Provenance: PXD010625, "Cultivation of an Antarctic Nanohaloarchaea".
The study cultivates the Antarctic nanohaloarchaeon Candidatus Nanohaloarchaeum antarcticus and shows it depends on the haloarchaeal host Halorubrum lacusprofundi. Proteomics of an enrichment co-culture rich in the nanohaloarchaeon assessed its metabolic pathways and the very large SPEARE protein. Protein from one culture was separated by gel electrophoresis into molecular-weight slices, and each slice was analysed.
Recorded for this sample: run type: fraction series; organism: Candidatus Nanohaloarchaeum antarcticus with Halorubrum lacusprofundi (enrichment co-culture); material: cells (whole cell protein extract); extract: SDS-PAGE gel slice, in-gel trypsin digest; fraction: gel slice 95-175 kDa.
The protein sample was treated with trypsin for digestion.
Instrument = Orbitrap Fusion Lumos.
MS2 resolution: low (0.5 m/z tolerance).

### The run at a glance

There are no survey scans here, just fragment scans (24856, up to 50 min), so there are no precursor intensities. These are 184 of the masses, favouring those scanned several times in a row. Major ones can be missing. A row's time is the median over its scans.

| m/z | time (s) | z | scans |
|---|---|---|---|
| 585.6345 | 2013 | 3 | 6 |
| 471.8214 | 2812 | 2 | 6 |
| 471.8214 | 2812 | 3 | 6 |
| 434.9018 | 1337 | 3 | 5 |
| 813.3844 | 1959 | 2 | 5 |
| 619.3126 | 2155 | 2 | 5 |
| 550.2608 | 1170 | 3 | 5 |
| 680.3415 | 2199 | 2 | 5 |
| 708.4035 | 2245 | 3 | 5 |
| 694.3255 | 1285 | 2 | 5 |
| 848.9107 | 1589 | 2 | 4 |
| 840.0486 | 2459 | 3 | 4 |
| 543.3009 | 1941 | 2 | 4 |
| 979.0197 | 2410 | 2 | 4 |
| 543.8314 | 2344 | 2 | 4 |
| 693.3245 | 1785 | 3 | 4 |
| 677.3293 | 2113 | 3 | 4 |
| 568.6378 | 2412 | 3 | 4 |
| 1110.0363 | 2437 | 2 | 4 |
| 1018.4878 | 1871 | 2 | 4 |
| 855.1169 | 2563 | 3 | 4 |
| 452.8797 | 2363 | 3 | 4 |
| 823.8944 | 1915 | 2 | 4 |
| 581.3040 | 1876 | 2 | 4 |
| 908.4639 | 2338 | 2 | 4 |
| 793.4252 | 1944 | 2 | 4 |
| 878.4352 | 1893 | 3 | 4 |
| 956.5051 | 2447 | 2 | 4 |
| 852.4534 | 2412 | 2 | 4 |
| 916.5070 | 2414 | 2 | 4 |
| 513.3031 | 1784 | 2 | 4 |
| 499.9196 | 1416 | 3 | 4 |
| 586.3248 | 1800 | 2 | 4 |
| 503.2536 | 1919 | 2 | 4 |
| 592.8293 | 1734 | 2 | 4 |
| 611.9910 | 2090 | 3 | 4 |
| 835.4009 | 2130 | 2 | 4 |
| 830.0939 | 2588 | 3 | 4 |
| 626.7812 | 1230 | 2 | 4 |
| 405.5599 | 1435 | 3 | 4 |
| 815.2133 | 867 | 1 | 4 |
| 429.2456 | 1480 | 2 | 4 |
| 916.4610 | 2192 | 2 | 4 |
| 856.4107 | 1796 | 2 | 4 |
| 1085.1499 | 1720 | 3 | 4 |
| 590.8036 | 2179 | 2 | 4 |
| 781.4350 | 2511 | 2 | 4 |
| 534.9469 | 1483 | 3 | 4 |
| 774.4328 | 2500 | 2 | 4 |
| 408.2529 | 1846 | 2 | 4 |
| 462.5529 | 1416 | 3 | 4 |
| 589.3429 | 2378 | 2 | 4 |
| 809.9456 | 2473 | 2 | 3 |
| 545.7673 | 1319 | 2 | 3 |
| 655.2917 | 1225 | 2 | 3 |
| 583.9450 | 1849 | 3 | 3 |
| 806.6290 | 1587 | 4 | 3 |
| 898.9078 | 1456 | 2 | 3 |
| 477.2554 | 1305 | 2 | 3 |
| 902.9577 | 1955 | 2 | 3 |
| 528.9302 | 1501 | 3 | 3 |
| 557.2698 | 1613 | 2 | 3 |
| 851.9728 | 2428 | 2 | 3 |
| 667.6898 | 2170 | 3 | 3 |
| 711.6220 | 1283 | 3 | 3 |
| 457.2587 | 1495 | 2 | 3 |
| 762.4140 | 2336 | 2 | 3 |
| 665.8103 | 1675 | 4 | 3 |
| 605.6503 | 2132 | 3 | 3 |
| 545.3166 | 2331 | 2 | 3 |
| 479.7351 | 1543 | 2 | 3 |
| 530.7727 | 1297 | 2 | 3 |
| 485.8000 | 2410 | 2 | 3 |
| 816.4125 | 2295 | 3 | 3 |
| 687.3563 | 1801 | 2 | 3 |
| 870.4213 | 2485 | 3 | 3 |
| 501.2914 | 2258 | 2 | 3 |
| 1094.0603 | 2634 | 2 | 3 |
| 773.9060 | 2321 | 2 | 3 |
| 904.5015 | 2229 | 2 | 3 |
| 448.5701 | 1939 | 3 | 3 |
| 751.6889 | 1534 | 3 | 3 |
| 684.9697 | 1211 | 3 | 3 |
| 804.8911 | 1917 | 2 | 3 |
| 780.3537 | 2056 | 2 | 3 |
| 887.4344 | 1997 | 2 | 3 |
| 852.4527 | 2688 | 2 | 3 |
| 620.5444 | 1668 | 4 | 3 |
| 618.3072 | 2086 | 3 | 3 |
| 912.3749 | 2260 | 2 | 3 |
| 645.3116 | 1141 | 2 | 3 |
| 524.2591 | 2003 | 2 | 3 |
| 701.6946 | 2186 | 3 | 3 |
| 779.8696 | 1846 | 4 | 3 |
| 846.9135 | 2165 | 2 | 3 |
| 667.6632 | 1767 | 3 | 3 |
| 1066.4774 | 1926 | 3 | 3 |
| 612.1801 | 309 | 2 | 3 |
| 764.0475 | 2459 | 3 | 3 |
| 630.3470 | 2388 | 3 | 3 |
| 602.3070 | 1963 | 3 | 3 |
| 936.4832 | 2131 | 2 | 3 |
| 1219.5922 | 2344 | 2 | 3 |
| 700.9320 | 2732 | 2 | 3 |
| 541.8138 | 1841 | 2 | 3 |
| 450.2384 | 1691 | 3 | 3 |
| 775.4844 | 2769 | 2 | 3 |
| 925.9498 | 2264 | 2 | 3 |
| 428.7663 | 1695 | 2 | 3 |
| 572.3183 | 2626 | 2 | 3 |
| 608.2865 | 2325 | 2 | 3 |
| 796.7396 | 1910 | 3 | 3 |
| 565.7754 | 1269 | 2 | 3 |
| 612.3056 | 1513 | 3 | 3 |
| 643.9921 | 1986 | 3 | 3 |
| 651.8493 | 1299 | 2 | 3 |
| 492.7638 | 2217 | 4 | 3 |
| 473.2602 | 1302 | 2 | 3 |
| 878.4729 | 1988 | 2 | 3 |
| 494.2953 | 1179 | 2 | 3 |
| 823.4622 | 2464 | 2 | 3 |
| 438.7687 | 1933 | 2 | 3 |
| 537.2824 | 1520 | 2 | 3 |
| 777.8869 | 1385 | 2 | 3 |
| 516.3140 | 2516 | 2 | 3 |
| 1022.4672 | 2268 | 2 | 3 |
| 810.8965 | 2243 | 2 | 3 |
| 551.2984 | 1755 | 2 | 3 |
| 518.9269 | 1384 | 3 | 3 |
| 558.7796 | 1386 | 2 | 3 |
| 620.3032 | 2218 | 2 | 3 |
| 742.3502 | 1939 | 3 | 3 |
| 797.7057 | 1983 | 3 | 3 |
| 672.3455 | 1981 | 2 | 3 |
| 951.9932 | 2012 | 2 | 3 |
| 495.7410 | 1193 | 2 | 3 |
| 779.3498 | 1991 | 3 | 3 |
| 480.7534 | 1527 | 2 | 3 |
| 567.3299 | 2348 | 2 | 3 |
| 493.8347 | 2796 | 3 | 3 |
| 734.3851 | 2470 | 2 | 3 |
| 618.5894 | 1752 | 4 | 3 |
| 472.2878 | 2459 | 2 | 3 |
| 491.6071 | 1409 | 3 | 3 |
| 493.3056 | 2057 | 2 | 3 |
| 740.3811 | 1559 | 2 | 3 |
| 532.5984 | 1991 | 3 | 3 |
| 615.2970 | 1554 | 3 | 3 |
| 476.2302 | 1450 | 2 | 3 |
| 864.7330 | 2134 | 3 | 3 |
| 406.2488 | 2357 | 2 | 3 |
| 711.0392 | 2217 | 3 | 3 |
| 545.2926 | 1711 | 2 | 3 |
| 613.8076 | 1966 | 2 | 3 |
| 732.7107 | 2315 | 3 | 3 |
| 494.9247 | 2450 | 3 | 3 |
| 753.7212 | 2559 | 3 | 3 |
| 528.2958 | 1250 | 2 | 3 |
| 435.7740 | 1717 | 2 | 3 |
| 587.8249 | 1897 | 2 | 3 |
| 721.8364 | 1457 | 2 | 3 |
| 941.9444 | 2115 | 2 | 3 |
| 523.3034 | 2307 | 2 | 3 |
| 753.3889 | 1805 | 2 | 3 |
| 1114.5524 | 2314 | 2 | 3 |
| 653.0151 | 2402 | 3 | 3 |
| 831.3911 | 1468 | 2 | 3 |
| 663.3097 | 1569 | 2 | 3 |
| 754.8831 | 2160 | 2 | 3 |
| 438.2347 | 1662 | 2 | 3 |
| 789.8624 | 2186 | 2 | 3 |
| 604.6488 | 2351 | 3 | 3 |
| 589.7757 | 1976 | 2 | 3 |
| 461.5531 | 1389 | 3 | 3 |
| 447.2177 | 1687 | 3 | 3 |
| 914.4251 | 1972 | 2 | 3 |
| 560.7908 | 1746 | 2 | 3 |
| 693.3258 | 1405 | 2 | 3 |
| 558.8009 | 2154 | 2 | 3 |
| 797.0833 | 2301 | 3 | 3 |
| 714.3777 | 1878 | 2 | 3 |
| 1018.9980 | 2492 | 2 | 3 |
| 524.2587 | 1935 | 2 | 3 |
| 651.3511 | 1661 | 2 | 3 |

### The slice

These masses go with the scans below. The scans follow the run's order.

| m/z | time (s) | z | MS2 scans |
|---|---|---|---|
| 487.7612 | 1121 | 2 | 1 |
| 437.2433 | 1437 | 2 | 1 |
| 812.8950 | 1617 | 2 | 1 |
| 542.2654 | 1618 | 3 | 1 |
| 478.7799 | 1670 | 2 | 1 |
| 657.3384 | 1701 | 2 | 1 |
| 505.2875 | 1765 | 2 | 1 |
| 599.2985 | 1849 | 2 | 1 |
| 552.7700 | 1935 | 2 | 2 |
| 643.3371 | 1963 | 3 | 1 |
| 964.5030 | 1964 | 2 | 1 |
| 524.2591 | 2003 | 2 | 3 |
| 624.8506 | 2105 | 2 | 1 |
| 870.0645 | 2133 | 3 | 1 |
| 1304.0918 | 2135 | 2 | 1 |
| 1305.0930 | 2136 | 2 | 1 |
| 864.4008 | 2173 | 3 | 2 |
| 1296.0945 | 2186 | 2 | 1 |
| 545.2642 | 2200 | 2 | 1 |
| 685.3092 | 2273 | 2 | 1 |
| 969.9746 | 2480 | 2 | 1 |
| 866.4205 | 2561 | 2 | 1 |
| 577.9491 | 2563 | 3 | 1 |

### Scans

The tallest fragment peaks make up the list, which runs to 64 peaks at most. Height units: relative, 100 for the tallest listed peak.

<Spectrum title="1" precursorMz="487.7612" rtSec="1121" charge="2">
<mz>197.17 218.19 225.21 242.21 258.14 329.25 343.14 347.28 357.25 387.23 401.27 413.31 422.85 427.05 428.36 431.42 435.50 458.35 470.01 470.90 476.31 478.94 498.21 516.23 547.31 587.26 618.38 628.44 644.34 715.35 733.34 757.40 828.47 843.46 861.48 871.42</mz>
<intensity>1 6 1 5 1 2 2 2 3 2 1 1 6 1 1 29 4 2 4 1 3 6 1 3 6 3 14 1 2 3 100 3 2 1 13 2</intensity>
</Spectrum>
Assignments:
733.34: y7
431.42: y8²⁺
618.38: y6
861.48: y8
547.31: y5
218.19: y2
478.94: parent-H2O²⁺
242.21: b2
715.35: y7-H2O
357.25: b3
757.40: b7
476.31: y4
347.28: y3
828.47: b8
225.21: b2-NH3
Ranking:
#1 LKDAAEEAK | 0.99

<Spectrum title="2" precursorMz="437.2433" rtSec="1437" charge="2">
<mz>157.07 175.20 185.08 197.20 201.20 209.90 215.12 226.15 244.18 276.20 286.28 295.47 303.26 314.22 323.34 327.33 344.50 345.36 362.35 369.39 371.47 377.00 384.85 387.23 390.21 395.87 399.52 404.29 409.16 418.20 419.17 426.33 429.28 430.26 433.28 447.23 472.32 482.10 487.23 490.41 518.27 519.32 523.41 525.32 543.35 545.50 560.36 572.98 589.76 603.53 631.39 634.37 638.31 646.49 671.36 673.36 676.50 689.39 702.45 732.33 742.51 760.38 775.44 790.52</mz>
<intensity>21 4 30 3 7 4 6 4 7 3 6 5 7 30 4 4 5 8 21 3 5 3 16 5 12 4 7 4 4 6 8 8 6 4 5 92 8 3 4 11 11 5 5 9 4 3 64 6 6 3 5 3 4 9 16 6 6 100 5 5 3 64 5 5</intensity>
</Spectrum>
Assignments:
689.39: y7
447.23: y5
560.36: y6
760.38: y8
314.22: b3
185.08: b2
157.07: a2 or y1-H2O
671.36: y7-H2O or a8
390.21: y4
303.26: y3
429.28: y5-H2O
175.20: y1
409.16: b4-H2O
Ranking:
#1 LAEIGSAGR | 0.99

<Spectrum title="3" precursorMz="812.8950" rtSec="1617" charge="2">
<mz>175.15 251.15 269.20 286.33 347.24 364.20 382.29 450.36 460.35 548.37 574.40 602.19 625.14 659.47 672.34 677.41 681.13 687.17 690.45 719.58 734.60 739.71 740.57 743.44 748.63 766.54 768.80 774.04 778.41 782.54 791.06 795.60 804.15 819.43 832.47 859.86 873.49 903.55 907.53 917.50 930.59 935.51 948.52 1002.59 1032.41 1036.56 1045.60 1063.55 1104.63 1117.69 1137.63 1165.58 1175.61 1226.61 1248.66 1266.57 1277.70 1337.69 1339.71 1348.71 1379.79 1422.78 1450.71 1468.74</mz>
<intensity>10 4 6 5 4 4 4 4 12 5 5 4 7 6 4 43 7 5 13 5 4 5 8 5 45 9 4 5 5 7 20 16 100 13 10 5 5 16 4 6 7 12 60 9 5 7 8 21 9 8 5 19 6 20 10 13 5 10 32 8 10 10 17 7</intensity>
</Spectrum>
Assignments:
804.15: parent-H2O²⁺
948.52: y8
748.63: y12²⁺
677.41: b5
1339.71: y11
1063.55: y9
1226.61: y10
1165.58: b9
1450.71: b12
819.43: y7
690.45: y6
1266.57: b10
460.35: y4
935.51: b7
175.15: y1
1248.66: b10-H2O
1422.78: a12
1379.79: b11
1045.60: y9-H2O
1036.56: b8
930.59: y8-H2O
269.20: b2-NH3
659.47: b5-H2O
917.50: b7-H2O
778.41: a6
1137.63: a9
286.33: b2
907.53: a7
382.29: b3-NH3
672.34: y6-H2O
Ranking:
#1 ERLYDEETETLAR | 0.99

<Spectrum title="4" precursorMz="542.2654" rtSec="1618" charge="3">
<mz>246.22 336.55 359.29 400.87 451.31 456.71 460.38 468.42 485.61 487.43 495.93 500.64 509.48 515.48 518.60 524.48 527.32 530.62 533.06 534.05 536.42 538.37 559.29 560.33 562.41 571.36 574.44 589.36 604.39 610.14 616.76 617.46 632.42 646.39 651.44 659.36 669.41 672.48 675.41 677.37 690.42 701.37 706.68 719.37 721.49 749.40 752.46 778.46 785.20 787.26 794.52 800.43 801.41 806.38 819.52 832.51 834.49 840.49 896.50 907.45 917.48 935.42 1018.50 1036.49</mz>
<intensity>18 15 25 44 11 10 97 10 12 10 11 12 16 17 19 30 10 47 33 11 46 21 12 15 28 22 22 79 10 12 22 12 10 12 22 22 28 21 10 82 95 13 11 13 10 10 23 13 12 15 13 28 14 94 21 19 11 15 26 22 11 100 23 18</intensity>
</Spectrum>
The same neutral mass as scan 3, at another charge and at about the same time. The peaks in common include that scan's b5, b7, b8, y4 and y7.
Assignments:
935.42: b7
460.38: y4
690.42: y6 or b11²⁺
806.38: b6
677.37: b5
589.36: y5
536.42: parent-H2O³⁺
562.41: b4
359.29: y3
1018.50: b8-H2O
659.36: b5-H2O
571.36: y5-H2O
574.44: b9-H2O²⁺
819.52: y7
1036.49: b8
246.22: y2
917.48: b7-H2O
468.42: b7²⁺
Ranking:
#1 ERLYDEETETLAR | 0.99

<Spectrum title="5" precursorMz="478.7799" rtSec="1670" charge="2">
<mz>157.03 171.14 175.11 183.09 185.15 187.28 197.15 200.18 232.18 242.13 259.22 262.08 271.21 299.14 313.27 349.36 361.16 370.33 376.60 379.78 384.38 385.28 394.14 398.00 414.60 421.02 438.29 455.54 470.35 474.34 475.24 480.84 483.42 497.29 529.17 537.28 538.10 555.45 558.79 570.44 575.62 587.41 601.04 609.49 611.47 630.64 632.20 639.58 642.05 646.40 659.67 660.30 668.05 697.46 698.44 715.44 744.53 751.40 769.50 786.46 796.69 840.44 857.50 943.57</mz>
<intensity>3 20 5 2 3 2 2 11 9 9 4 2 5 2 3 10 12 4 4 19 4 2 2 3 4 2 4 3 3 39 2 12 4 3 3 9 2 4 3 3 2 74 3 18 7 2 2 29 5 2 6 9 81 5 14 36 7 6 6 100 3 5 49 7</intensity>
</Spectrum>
Assignments:
786.46: y7
587.41: y5
857.50: y8
474.34: y4
715.44: y6
171.14: b2
698.44: y6-NH3
361.16: y3
349.36: y6-H2O²⁺
232.18: y2
242.13: b3
769.50: y7-NH3
175.11: y1
840.44: y8-NH3
370.33: b4
483.42: b5
570.44: y5-NH3
475.24: y4+i
Ranking:
#1 VAAQLLEGR | 0.99

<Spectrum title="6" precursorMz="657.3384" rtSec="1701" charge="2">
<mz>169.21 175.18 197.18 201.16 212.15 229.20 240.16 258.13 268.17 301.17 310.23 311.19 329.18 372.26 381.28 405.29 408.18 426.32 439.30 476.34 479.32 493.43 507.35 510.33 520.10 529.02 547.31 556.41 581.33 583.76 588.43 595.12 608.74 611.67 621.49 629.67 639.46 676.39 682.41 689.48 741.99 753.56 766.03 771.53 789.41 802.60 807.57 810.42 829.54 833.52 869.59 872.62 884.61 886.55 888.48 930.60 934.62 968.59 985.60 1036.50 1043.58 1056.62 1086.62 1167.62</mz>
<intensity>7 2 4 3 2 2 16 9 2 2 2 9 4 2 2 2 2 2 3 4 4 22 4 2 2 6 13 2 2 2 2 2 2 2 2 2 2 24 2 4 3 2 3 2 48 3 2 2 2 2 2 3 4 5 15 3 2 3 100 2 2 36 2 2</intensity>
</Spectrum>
Assignments:
985.60: y9
789.41: y7
1056.62: y10
676.39: y6
493.43: y9²⁺
240.16: b2-H2O
888.48: y8
547.31: y5
311.19: b3-H2O
258.13: b2
529.02: y10²⁺
507.35: b5-H2O
329.18: b3
476.34: y4
968.59: y9-NH3
408.18: b4-H2O
301.17: a3
175.18: y1
Ranking:
#1 EQAPVLEAATER | 0.99

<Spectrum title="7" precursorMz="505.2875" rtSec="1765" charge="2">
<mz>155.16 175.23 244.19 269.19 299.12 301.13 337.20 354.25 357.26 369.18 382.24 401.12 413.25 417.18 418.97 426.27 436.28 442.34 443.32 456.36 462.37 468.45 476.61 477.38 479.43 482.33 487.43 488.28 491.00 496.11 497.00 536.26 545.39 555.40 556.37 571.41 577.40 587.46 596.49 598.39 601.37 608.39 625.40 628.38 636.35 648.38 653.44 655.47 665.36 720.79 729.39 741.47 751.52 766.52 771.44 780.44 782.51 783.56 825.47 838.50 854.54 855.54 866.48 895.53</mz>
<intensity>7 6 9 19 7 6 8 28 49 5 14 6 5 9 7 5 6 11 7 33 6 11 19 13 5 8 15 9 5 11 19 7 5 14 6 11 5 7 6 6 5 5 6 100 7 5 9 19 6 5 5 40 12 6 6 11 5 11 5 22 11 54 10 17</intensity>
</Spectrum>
Assignments:
628.38: y6
855.54: y8
357.26: y3
741.47: y7
456.36: y4
354.25: a4
838.50: y8-NH3
269.19: b3
382.24: b4
496.11: parent-H2O²⁺
571.41: y5
653.44: b7
636.35: b7-NH3
155.16: b2
536.26: b6-H2O
625.40: a7
Ranking:
#1 GPNIGDVPLK | 0.99

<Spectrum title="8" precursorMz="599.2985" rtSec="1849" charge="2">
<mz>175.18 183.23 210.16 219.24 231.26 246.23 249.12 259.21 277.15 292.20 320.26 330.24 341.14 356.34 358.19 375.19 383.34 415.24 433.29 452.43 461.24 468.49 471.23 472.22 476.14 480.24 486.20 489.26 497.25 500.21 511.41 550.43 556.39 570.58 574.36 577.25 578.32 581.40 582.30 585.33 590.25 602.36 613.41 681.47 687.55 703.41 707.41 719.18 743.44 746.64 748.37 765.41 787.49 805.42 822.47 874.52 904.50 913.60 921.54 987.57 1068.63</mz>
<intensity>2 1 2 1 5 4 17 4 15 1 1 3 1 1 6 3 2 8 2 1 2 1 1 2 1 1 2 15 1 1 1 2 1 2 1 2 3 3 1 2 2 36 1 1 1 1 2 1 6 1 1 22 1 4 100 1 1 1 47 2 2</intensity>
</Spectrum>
Assignments:
822.47: y7
921.54: y8
602.36: y5
765.41: y6
249.12: a2
277.15: b2
489.26: y4
415.24: b4-H2O
246.23: y2
259.21: b2-H2O
578.32: b5-H2O
375.19: y3
383.34: y6²⁺
461.24: y8²⁺
Ranking:
#1 EFVGYLNEAR | 0.99

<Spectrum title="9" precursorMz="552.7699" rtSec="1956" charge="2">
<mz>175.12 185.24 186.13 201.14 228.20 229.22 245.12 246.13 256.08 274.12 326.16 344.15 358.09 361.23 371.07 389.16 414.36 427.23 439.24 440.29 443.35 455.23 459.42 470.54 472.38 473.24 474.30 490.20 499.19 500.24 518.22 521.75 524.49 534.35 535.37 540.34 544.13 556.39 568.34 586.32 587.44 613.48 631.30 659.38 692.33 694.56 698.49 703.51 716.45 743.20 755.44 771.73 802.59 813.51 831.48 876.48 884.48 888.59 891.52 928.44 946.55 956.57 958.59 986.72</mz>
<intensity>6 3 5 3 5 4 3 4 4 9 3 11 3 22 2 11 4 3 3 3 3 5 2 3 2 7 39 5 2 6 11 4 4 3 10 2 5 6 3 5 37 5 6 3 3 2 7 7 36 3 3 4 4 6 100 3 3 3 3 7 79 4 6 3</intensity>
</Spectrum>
Assignments:
831.48: y6
474.30: y3
587.44: y4
716.45: y5
361.23: y2
518.22: b4
389.16: b3
344.15: y2-NH3
274.12: b2
698.49: y5-H2O
813.51: y6-H2O
175.12: y1
631.30: b5
500.24: b4-H2O
490.20: a4
256.08: b2-H2O
246.13: a2
371.07: b3-H2O
Ranking:
#1 TD(+57.02)DELIWR | 0.45
#2 (+57.02)-TDDELIWR | 0.30
Positional isomers that this scan does not fully resolve.

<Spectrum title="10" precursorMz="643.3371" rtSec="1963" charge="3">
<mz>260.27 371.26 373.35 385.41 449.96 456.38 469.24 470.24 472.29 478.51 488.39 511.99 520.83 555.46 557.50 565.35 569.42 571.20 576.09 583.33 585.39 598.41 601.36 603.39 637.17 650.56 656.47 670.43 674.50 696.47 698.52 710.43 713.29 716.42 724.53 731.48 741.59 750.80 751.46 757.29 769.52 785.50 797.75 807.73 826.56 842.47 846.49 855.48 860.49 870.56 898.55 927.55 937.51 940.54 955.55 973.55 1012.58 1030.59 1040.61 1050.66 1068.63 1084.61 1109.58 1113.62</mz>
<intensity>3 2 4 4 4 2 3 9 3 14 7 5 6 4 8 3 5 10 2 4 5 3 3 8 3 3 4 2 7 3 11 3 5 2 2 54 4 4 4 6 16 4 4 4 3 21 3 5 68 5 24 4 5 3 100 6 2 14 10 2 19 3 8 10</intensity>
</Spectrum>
Assignments:
955.55: b9
860.49: y8
731.48: y7
898.55: b8
842.47: y8-H2O
1068.63: b10
769.52: b7
478.51: b9²⁺ or y9-H2O²⁺
1030.59: y10
698.52: b6
1040.61: a10
603.39: y5
674.50: y6
488.39: y4
973.55: y9
585.39: y5-H2O
937.51: b9-H2O
569.42: b5
751.46: b7-H2O
656.47: y6-H2O
373.35: y3
260.27: y2
1050.66: b10-H2O
Ranking:
#1 IGRIEEAEGIEGADDLLK | 0.99

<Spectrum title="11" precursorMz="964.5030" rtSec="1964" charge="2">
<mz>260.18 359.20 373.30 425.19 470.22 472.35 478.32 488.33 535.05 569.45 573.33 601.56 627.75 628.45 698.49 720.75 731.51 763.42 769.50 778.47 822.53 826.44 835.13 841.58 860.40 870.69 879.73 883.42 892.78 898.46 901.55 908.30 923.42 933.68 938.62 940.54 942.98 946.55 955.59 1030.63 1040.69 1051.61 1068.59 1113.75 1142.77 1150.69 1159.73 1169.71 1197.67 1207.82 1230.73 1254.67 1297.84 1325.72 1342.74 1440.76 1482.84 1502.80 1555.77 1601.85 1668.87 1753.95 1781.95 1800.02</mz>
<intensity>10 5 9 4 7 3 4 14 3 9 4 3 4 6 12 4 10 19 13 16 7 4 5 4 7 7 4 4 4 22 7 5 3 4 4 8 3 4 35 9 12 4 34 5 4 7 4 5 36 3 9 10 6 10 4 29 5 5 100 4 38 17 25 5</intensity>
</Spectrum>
The same neutral mass as scan 10, at another charge and at about the same time. Shared peaks include scan 10's b8, b10, y2, y3, y4, y7, y8 and y10.
Assignments:
1555.77: b15
1668.87: b16
1197.67: b11
955.59: parent-H2O²⁺
1068.59: b10
1440.76: b14
1781.95: b17
898.46: b8
1753.95: a17
778.47: b15²⁺
488.33: y4
769.50: b7
698.49: b6
1040.69: a10
1254.67: b12
260.18: y2
1325.72: b13
731.51: y7
569.45: b5
1030.63: y10
1230.73: y12
373.30: y3
860.40: y8
1169.71: a11
938.62: b9-NH3
879.73: y16²⁺
1051.61: b10-NH3
1342.74: y13-NH3
1159.73: y11
1601.85: y15
Ranking:
#1 IGRIEEAEGIEGADDLLK | 0.99

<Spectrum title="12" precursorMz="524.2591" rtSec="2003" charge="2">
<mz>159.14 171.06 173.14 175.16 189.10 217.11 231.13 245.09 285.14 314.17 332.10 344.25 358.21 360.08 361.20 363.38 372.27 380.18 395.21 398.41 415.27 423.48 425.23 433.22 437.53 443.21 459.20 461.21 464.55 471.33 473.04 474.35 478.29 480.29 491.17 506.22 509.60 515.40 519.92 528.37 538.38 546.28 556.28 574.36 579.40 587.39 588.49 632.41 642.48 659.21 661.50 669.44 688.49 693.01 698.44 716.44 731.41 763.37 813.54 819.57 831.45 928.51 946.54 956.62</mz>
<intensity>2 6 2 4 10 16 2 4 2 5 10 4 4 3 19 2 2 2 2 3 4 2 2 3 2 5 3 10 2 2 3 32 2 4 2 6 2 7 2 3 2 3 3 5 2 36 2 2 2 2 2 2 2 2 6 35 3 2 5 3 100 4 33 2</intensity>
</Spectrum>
Assignments:
831.45: y6
587.39: y4
716.44: y5
946.54: y7
474.35: y3
361.20: y2
217.11: b2
332.10: b3
461.21: b4
189.10: a2
698.44: y5-H2O
574.36: b5
443.21: b4-H2O
314.17: b3-H2O
813.54: y6-H2O
175.16: y1
928.51: y7-H2O
556.28: b5-H2O
433.22: a4
546.28: a5
588.49: y4+i
159.14: imm. W
Ranking:
#1 TDDELIWR | 0.99

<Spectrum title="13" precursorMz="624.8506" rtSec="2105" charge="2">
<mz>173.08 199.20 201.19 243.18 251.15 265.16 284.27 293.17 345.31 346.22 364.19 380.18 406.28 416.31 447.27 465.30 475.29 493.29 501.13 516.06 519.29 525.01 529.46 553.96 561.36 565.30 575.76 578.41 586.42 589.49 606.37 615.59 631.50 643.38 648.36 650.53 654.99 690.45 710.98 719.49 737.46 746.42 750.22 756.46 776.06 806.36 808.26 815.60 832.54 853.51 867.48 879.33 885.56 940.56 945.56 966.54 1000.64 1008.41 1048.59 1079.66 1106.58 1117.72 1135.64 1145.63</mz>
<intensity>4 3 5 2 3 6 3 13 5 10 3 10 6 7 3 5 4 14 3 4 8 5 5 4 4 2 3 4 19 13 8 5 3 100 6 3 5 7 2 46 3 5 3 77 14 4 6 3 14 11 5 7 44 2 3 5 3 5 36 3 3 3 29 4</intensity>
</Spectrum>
Assignments:
643.38: y7
756.46: y8
885.56: y9
1048.59: y10
1135.64: y11
586.42: y6
493.29: b4
346.22: b3-H2O
606.37: b5
416.31: y4
867.48: y9-H2O
345.31: y3
465.30: a4
201.19: b2
529.46: y5
578.41: a5
475.29: b4-H2O
173.08: a2
364.19: b3
1117.72: y11-H2O
Ranking:
#1 LSYELGGLAGIR | 0.99

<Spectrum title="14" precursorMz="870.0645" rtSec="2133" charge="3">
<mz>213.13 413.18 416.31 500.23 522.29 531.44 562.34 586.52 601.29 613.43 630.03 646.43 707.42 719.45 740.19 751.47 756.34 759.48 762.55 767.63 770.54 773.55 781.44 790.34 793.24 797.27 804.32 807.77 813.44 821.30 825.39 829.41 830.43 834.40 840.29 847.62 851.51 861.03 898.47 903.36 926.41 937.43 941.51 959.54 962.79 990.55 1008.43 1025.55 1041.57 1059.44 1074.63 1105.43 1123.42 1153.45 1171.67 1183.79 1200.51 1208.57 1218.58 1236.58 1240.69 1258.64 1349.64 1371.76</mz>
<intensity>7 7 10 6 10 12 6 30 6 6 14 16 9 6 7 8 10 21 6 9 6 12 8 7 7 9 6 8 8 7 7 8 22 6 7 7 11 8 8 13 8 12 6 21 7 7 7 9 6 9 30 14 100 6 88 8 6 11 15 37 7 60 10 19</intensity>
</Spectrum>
Assignments:
1123.42: b11
1171.67: y11
1258.64: y12
1236.58: b12
586.52: y11²⁺
1074.63: y10
830.43: y8
959.54: y9
759.48: y7
1371.76: y13
646.43: y6
1218.58: b12-H2O
1105.43: b11-H2O
630.03: y12²⁺
531.44: y5
937.43: b9
1349.64: b13
522.29: b5
416.31: y4
707.42: b7
767.63: b15²⁺
813.44: y8-NH3
1008.43: b10
1240.69: y12-H2O
804.32: b8-H2O
941.51: y9-H2O
Ranking:
#1 YGPGM(+15.99)GQDDADIISPDEAIDDGLVK as its M+1 isotope | 0.95
#2 YGP(+15.99)GMGQDDADIISPDEAIDDGLVK as its M+1 isotope | 0.05
Positional isomers that this scan does not fully resolve.

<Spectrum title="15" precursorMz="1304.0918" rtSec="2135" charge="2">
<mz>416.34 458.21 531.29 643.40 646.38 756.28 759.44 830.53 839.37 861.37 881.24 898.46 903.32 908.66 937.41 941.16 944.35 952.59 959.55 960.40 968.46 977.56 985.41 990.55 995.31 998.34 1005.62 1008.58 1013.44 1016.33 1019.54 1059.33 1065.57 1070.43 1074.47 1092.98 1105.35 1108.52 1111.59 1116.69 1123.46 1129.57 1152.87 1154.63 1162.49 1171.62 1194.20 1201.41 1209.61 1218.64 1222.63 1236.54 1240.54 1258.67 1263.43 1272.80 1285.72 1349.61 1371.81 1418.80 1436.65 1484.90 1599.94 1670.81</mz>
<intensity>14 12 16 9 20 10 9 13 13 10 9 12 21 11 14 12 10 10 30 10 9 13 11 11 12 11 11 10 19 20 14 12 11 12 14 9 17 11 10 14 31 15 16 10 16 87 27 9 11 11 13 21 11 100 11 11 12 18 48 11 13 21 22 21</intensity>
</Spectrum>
Assignments:
1258.67: y12
1171.62: y11
1371.81: y13
1123.46: b11
959.55: y9
1194.20: y23²⁺
1599.94: y15
1236.54: b12
1670.81: y16
1484.90: y14
646.38: y6
1349.61: b13
1105.35: b11-H2O
531.29: y5
1074.47: y10
937.41: b9
416.34: y4
830.53: y8
1436.65: b14
1222.63: y24²⁺
960.40: y9+i
1154.63: y11-NH3
759.44: y7
Ranking:
#1 YGPGM(+15.99)GQDDADIISPDEAIDDGLVK | 0.98

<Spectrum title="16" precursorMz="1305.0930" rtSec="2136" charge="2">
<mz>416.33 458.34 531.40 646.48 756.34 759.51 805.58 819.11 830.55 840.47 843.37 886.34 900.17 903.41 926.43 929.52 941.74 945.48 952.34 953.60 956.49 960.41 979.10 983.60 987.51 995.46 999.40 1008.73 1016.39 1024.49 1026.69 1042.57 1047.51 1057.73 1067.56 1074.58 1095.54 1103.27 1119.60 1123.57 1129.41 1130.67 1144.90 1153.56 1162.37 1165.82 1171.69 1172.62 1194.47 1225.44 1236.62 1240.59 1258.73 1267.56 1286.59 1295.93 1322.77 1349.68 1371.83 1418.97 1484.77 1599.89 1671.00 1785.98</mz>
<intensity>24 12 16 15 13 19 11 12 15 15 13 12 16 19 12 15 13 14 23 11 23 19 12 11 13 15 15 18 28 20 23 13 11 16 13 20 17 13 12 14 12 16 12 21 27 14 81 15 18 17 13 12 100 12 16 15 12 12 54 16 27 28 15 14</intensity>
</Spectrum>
Assignments:
1258.73: y12
1171.69: y11
1371.83: y13
1599.89: y15
1484.77: y14
416.33: y4
1074.58: y10
759.51: y7
1095.54: a11
531.40: y5
1172.62: y11+i
646.48: y6
830.55: y8
1671.00: y16
1123.57: b11
1785.98: y17
1236.62: b12
1349.68: b13
Ranking:
#1 YGPGM(+15.99)GQDDADIISPDEAIDDGLVK as its M+2 isotope | 0.95
#2 YGP(+15.99)GMGQDDADIISPDEAIDDGLVK as its M+2 isotope | 0.05
Positional isomers that this scan does not fully resolve.

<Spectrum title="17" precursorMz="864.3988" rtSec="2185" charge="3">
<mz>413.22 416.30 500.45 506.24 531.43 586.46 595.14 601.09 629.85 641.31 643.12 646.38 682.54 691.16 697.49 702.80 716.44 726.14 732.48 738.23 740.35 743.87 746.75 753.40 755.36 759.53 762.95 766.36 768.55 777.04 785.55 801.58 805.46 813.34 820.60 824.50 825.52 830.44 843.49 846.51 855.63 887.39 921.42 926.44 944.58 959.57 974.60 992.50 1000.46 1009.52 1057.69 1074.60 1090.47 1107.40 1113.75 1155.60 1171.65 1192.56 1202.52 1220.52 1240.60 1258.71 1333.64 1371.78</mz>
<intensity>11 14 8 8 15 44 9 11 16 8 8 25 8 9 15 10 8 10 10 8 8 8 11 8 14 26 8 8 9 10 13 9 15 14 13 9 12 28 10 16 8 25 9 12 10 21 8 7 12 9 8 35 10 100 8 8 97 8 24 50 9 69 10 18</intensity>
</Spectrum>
Compared with scan 15, the neutral mass is about 15.99 Da lighter. Recurring here: scan 15's y5, y6, y8, y9, y10, y11, y12 and y13. Moved by the same mass: scan 15's b9 to 921.42, b11 to 1107.40, b12 to 1220.52, b13 to 1333.64.
Assignments:
1107.40: b11
1171.65: y11
1258.71: y12
1220.52: b12
586.46: y11²⁺
1074.60: y10
830.44: y8
759.53: y7 or b15²⁺
646.38: y6
1202.52: b12-H2O
959.57: y9
1371.78: y13
629.85: y12²⁺
531.43: y5
416.30: y4
1333.64: b13
1090.47: b11-NH3
921.42: b9
506.24: b5
992.50: b10
Ranking:
#1 YGPGMGQDDADIISPDEAIDDGLVK | 0.99

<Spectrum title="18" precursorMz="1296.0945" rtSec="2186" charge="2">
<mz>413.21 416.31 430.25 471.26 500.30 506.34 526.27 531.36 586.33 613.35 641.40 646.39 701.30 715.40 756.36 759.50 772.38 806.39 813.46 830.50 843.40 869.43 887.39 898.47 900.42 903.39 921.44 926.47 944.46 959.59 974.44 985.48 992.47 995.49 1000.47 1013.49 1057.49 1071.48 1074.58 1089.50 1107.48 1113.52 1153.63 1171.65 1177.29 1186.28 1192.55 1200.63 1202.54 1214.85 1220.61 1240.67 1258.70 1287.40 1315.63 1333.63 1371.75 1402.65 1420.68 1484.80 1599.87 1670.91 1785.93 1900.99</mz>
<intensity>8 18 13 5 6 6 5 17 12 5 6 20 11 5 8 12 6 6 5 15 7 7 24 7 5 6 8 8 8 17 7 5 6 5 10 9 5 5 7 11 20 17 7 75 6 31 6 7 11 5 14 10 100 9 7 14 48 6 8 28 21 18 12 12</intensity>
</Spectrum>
The same neutral mass as scan 17, at another charge and at about the same time. Recurring here: scan 17's y5, y6, y8, y9, y10, y11, y12 and y13.
Assignments:
1258.70: y12
1171.65: y11
1371.75: y13
1186.28: y23²⁺
1484.80: y14
1599.87: y15
1107.48: b11
646.39: y6
416.31: y4
1670.91: y16
531.36: y5
959.59: y9
830.50: y8
1220.61: b12
1333.63: b13
1900.99: y18
1785.93: y17
759.50: y7
1202.54: b12-H2O
1089.50: b11-H2O
1240.67: y12-H2O
1287.40: parent-H2O²⁺
1420.68: b14
921.44: b9
1153.63: y11-H2O
1074.58: y10
1315.63: b13-H2O
974.44: b10-H2O
806.39: b8
1402.65: b14-H2O
1177.29: y23-H2O²⁺
992.47: b10
1192.55: a12
506.34: b5
903.39: b9-H2O
1214.85: y24²⁺
813.46: y8-NH3
1057.49: y10-NH3
Ranking:
#1 YGPGMGQDDADIISPDEAIDDGLVK | 0.99

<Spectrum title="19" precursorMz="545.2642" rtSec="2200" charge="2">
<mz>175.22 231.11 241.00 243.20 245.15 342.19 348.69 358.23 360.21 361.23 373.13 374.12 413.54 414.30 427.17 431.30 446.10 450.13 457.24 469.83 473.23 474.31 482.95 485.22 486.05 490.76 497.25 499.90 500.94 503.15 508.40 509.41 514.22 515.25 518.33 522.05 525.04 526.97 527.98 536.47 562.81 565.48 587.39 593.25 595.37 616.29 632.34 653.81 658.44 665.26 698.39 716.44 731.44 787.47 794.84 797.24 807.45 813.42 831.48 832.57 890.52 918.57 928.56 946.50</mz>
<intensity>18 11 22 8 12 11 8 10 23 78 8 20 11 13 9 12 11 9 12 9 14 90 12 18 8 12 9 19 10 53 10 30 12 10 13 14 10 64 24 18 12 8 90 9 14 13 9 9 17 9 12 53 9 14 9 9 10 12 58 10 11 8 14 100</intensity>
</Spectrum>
Relative to scan 12, this peptide measures about 42.01 Da heavier. The peaks in common include that scan's y1, y2, y3, y4, y5, y6 and y7. Shifted by that mass: that scan's b3 to 374.12, b4 to 503.15, b5 to 616.29.
Assignments:
946.50: y7
474.31: y3
587.39: y4
361.23: y2
831.48: y6
716.44: y5
503.15: b4
374.12: b3
175.22: y1
485.22: b4-H2O
536.47: parent-H2O²⁺
616.29: b5
698.39: y5-H2O
457.24: y3-NH3
813.42: y6-H2O
231.11: a2
832.57: y6+i
Ranking:
#1 (+42.01)-TDDELIWR | 0.99

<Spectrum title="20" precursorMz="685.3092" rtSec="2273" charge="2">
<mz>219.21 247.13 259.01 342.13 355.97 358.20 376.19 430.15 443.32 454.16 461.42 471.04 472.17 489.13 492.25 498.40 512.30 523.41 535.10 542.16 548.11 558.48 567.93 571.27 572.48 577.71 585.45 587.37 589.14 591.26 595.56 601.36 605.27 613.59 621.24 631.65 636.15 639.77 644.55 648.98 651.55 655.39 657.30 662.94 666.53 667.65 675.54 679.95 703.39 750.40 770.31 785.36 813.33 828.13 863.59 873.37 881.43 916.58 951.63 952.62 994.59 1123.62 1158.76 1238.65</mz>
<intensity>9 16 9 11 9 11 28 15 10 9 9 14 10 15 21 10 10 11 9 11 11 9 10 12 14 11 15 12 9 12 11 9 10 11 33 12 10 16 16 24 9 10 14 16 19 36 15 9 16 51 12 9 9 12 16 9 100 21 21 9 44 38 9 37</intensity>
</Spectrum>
Assignments:
881.43: y7
750.40: y6
994.59: y8
1123.62: y9
1238.65: y10
621.24: y5
376.19: b3
492.25: y4
247.13: b2
358.20: b3-H2O
219.21: a2
Ranking:
#1 MDELMEEFGLR | 0.99

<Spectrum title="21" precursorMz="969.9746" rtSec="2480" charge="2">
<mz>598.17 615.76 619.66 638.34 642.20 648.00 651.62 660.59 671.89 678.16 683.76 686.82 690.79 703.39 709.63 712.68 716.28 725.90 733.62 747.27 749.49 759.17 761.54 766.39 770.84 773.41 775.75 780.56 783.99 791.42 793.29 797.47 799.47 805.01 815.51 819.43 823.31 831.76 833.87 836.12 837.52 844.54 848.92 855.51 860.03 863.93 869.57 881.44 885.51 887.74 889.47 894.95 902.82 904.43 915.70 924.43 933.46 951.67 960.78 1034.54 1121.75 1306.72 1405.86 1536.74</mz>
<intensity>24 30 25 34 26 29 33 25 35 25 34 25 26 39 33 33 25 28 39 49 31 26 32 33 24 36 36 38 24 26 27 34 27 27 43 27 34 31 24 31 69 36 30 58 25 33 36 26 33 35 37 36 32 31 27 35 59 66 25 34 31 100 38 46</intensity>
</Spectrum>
Assignments:
1306.72: y12
933.46: y8
747.27: b7
1536.74: y14
703.39: y13²⁺
1405.86: y13
1034.54: y9
1121.75: y10
960.78: parent-H2O²⁺
Ranking:
#1 SESVMVNASTWGMLLTGR | 0.90

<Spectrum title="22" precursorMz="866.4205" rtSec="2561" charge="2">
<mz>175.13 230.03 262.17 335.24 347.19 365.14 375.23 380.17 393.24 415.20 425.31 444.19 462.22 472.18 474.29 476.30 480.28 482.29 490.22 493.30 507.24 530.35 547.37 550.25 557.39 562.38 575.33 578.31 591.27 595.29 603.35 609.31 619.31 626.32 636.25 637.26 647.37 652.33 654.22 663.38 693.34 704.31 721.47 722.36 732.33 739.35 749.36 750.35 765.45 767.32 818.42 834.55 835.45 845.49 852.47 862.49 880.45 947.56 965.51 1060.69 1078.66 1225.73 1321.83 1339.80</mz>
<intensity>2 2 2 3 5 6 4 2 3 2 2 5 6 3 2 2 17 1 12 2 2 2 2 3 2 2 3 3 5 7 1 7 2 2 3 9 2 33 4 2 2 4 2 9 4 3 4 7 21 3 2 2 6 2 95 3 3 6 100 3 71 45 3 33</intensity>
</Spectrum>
Assignments:
965.51: y9
852.47: y8
1078.66: y10
1225.73: y11
1339.80: y12
652.33: y6
765.45: y7
480.28: y4
490.22: b5-NH3
637.26: b6-NH3
750.35: b7-NH3
595.29: y5
947.56: y9-H2O
835.45: y8-NH3
365.14: a4
462.22: y4-H2O
749.36: b7-H2O
654.22: b6
767.32: b7
1321.83: y12-H2O
739.35: a7
578.31: y5-NH3
636.25: b6-H2O
880.45: b8
862.49: b8-H2O
1060.69: y10-H2O
626.32: a6
507.24: b5
175.13: y1
Ranking:
#1 GDGYNFLLSLGDSFAR | 0.99

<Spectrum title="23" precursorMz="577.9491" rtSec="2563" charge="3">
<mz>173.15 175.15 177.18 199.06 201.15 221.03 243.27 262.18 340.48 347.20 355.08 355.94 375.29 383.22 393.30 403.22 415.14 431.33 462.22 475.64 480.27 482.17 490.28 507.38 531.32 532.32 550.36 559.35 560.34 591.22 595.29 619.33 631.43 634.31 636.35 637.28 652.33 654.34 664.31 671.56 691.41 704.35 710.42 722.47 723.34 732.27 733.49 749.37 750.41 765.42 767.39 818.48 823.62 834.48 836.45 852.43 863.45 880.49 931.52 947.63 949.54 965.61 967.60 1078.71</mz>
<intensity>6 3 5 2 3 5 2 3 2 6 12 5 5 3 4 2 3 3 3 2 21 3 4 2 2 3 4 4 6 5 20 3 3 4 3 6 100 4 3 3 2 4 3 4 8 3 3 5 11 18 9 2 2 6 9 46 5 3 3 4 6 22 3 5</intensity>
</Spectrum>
Same neutral mass as scan 22, in a different charge state and at about the same time. Recurring here: scan 22's y1, y4, y5, y6, y7, y8, y9 and y10.
Assignments:
652.33: y6
852.43: y8
965.61: y9
480.27: y4
595.29: y5
765.42: y7
750.41: b7-NH3
767.39: b7
834.48: y8-H2O
173.15: b2
637.28: b6-NH3
863.45: b8-NH3
1078.71: y10
749.37: b7-H2O
634.31: y6-H2O
654.34: b6
880.49: b8
967.60: b9
175.15: y1
462.22: y4-H2O
Ranking:
#1 GDGYNFLLSLGDSFAR | 0.99

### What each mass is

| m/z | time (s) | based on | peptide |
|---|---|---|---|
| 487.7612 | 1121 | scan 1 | LKDAAEEAK |
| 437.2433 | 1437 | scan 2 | LAEIGSAGR |
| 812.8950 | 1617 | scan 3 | ERLYDEETETLAR |
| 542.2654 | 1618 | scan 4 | ERLYDEETETLAR |
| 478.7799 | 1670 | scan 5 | VAAQLLEGR |
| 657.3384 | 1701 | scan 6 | EQAPVLEAATER |
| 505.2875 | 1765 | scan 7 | GPNIGDVPLK |
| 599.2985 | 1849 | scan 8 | EFVGYLNEAR |
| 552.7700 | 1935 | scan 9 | TD(+57.02)DELIWR (only a guess) |
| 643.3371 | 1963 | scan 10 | IGRIEEAEGIEGADDLLK |
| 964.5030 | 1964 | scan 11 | IGRIEEAEGIEGADDLLK |
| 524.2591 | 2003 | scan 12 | TDDELIWR |
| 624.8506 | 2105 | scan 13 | LSYELGGLAGIR |
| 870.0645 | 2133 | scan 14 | YGPGM(+15.99)GQDDADIISPDEAIDDGLVK as its M+1 isotope (site uncertain) |
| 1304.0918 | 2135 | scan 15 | YGPGM(+15.99)GQDDADIISPDEAIDDGLVK |
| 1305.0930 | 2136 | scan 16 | YGPGM(+15.99)GQDDADIISPDEAIDDGLVK as its M+2 isotope (site uncertain) |
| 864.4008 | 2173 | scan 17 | YGPGMGQDDADIISPDEAIDDGLVK |
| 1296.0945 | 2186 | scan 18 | YGPGMGQDDADIISPDEAIDDGLVK |
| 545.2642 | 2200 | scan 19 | (+42.01)-TDDELIWR |
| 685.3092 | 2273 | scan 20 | MDELMEEFGLR |
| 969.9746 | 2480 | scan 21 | SESVMVNASTWGMLLTGR |
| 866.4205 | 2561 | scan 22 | GDGYNFLLSLGDSFAR |
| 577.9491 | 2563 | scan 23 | GDGYNFLLSLGDSFAR |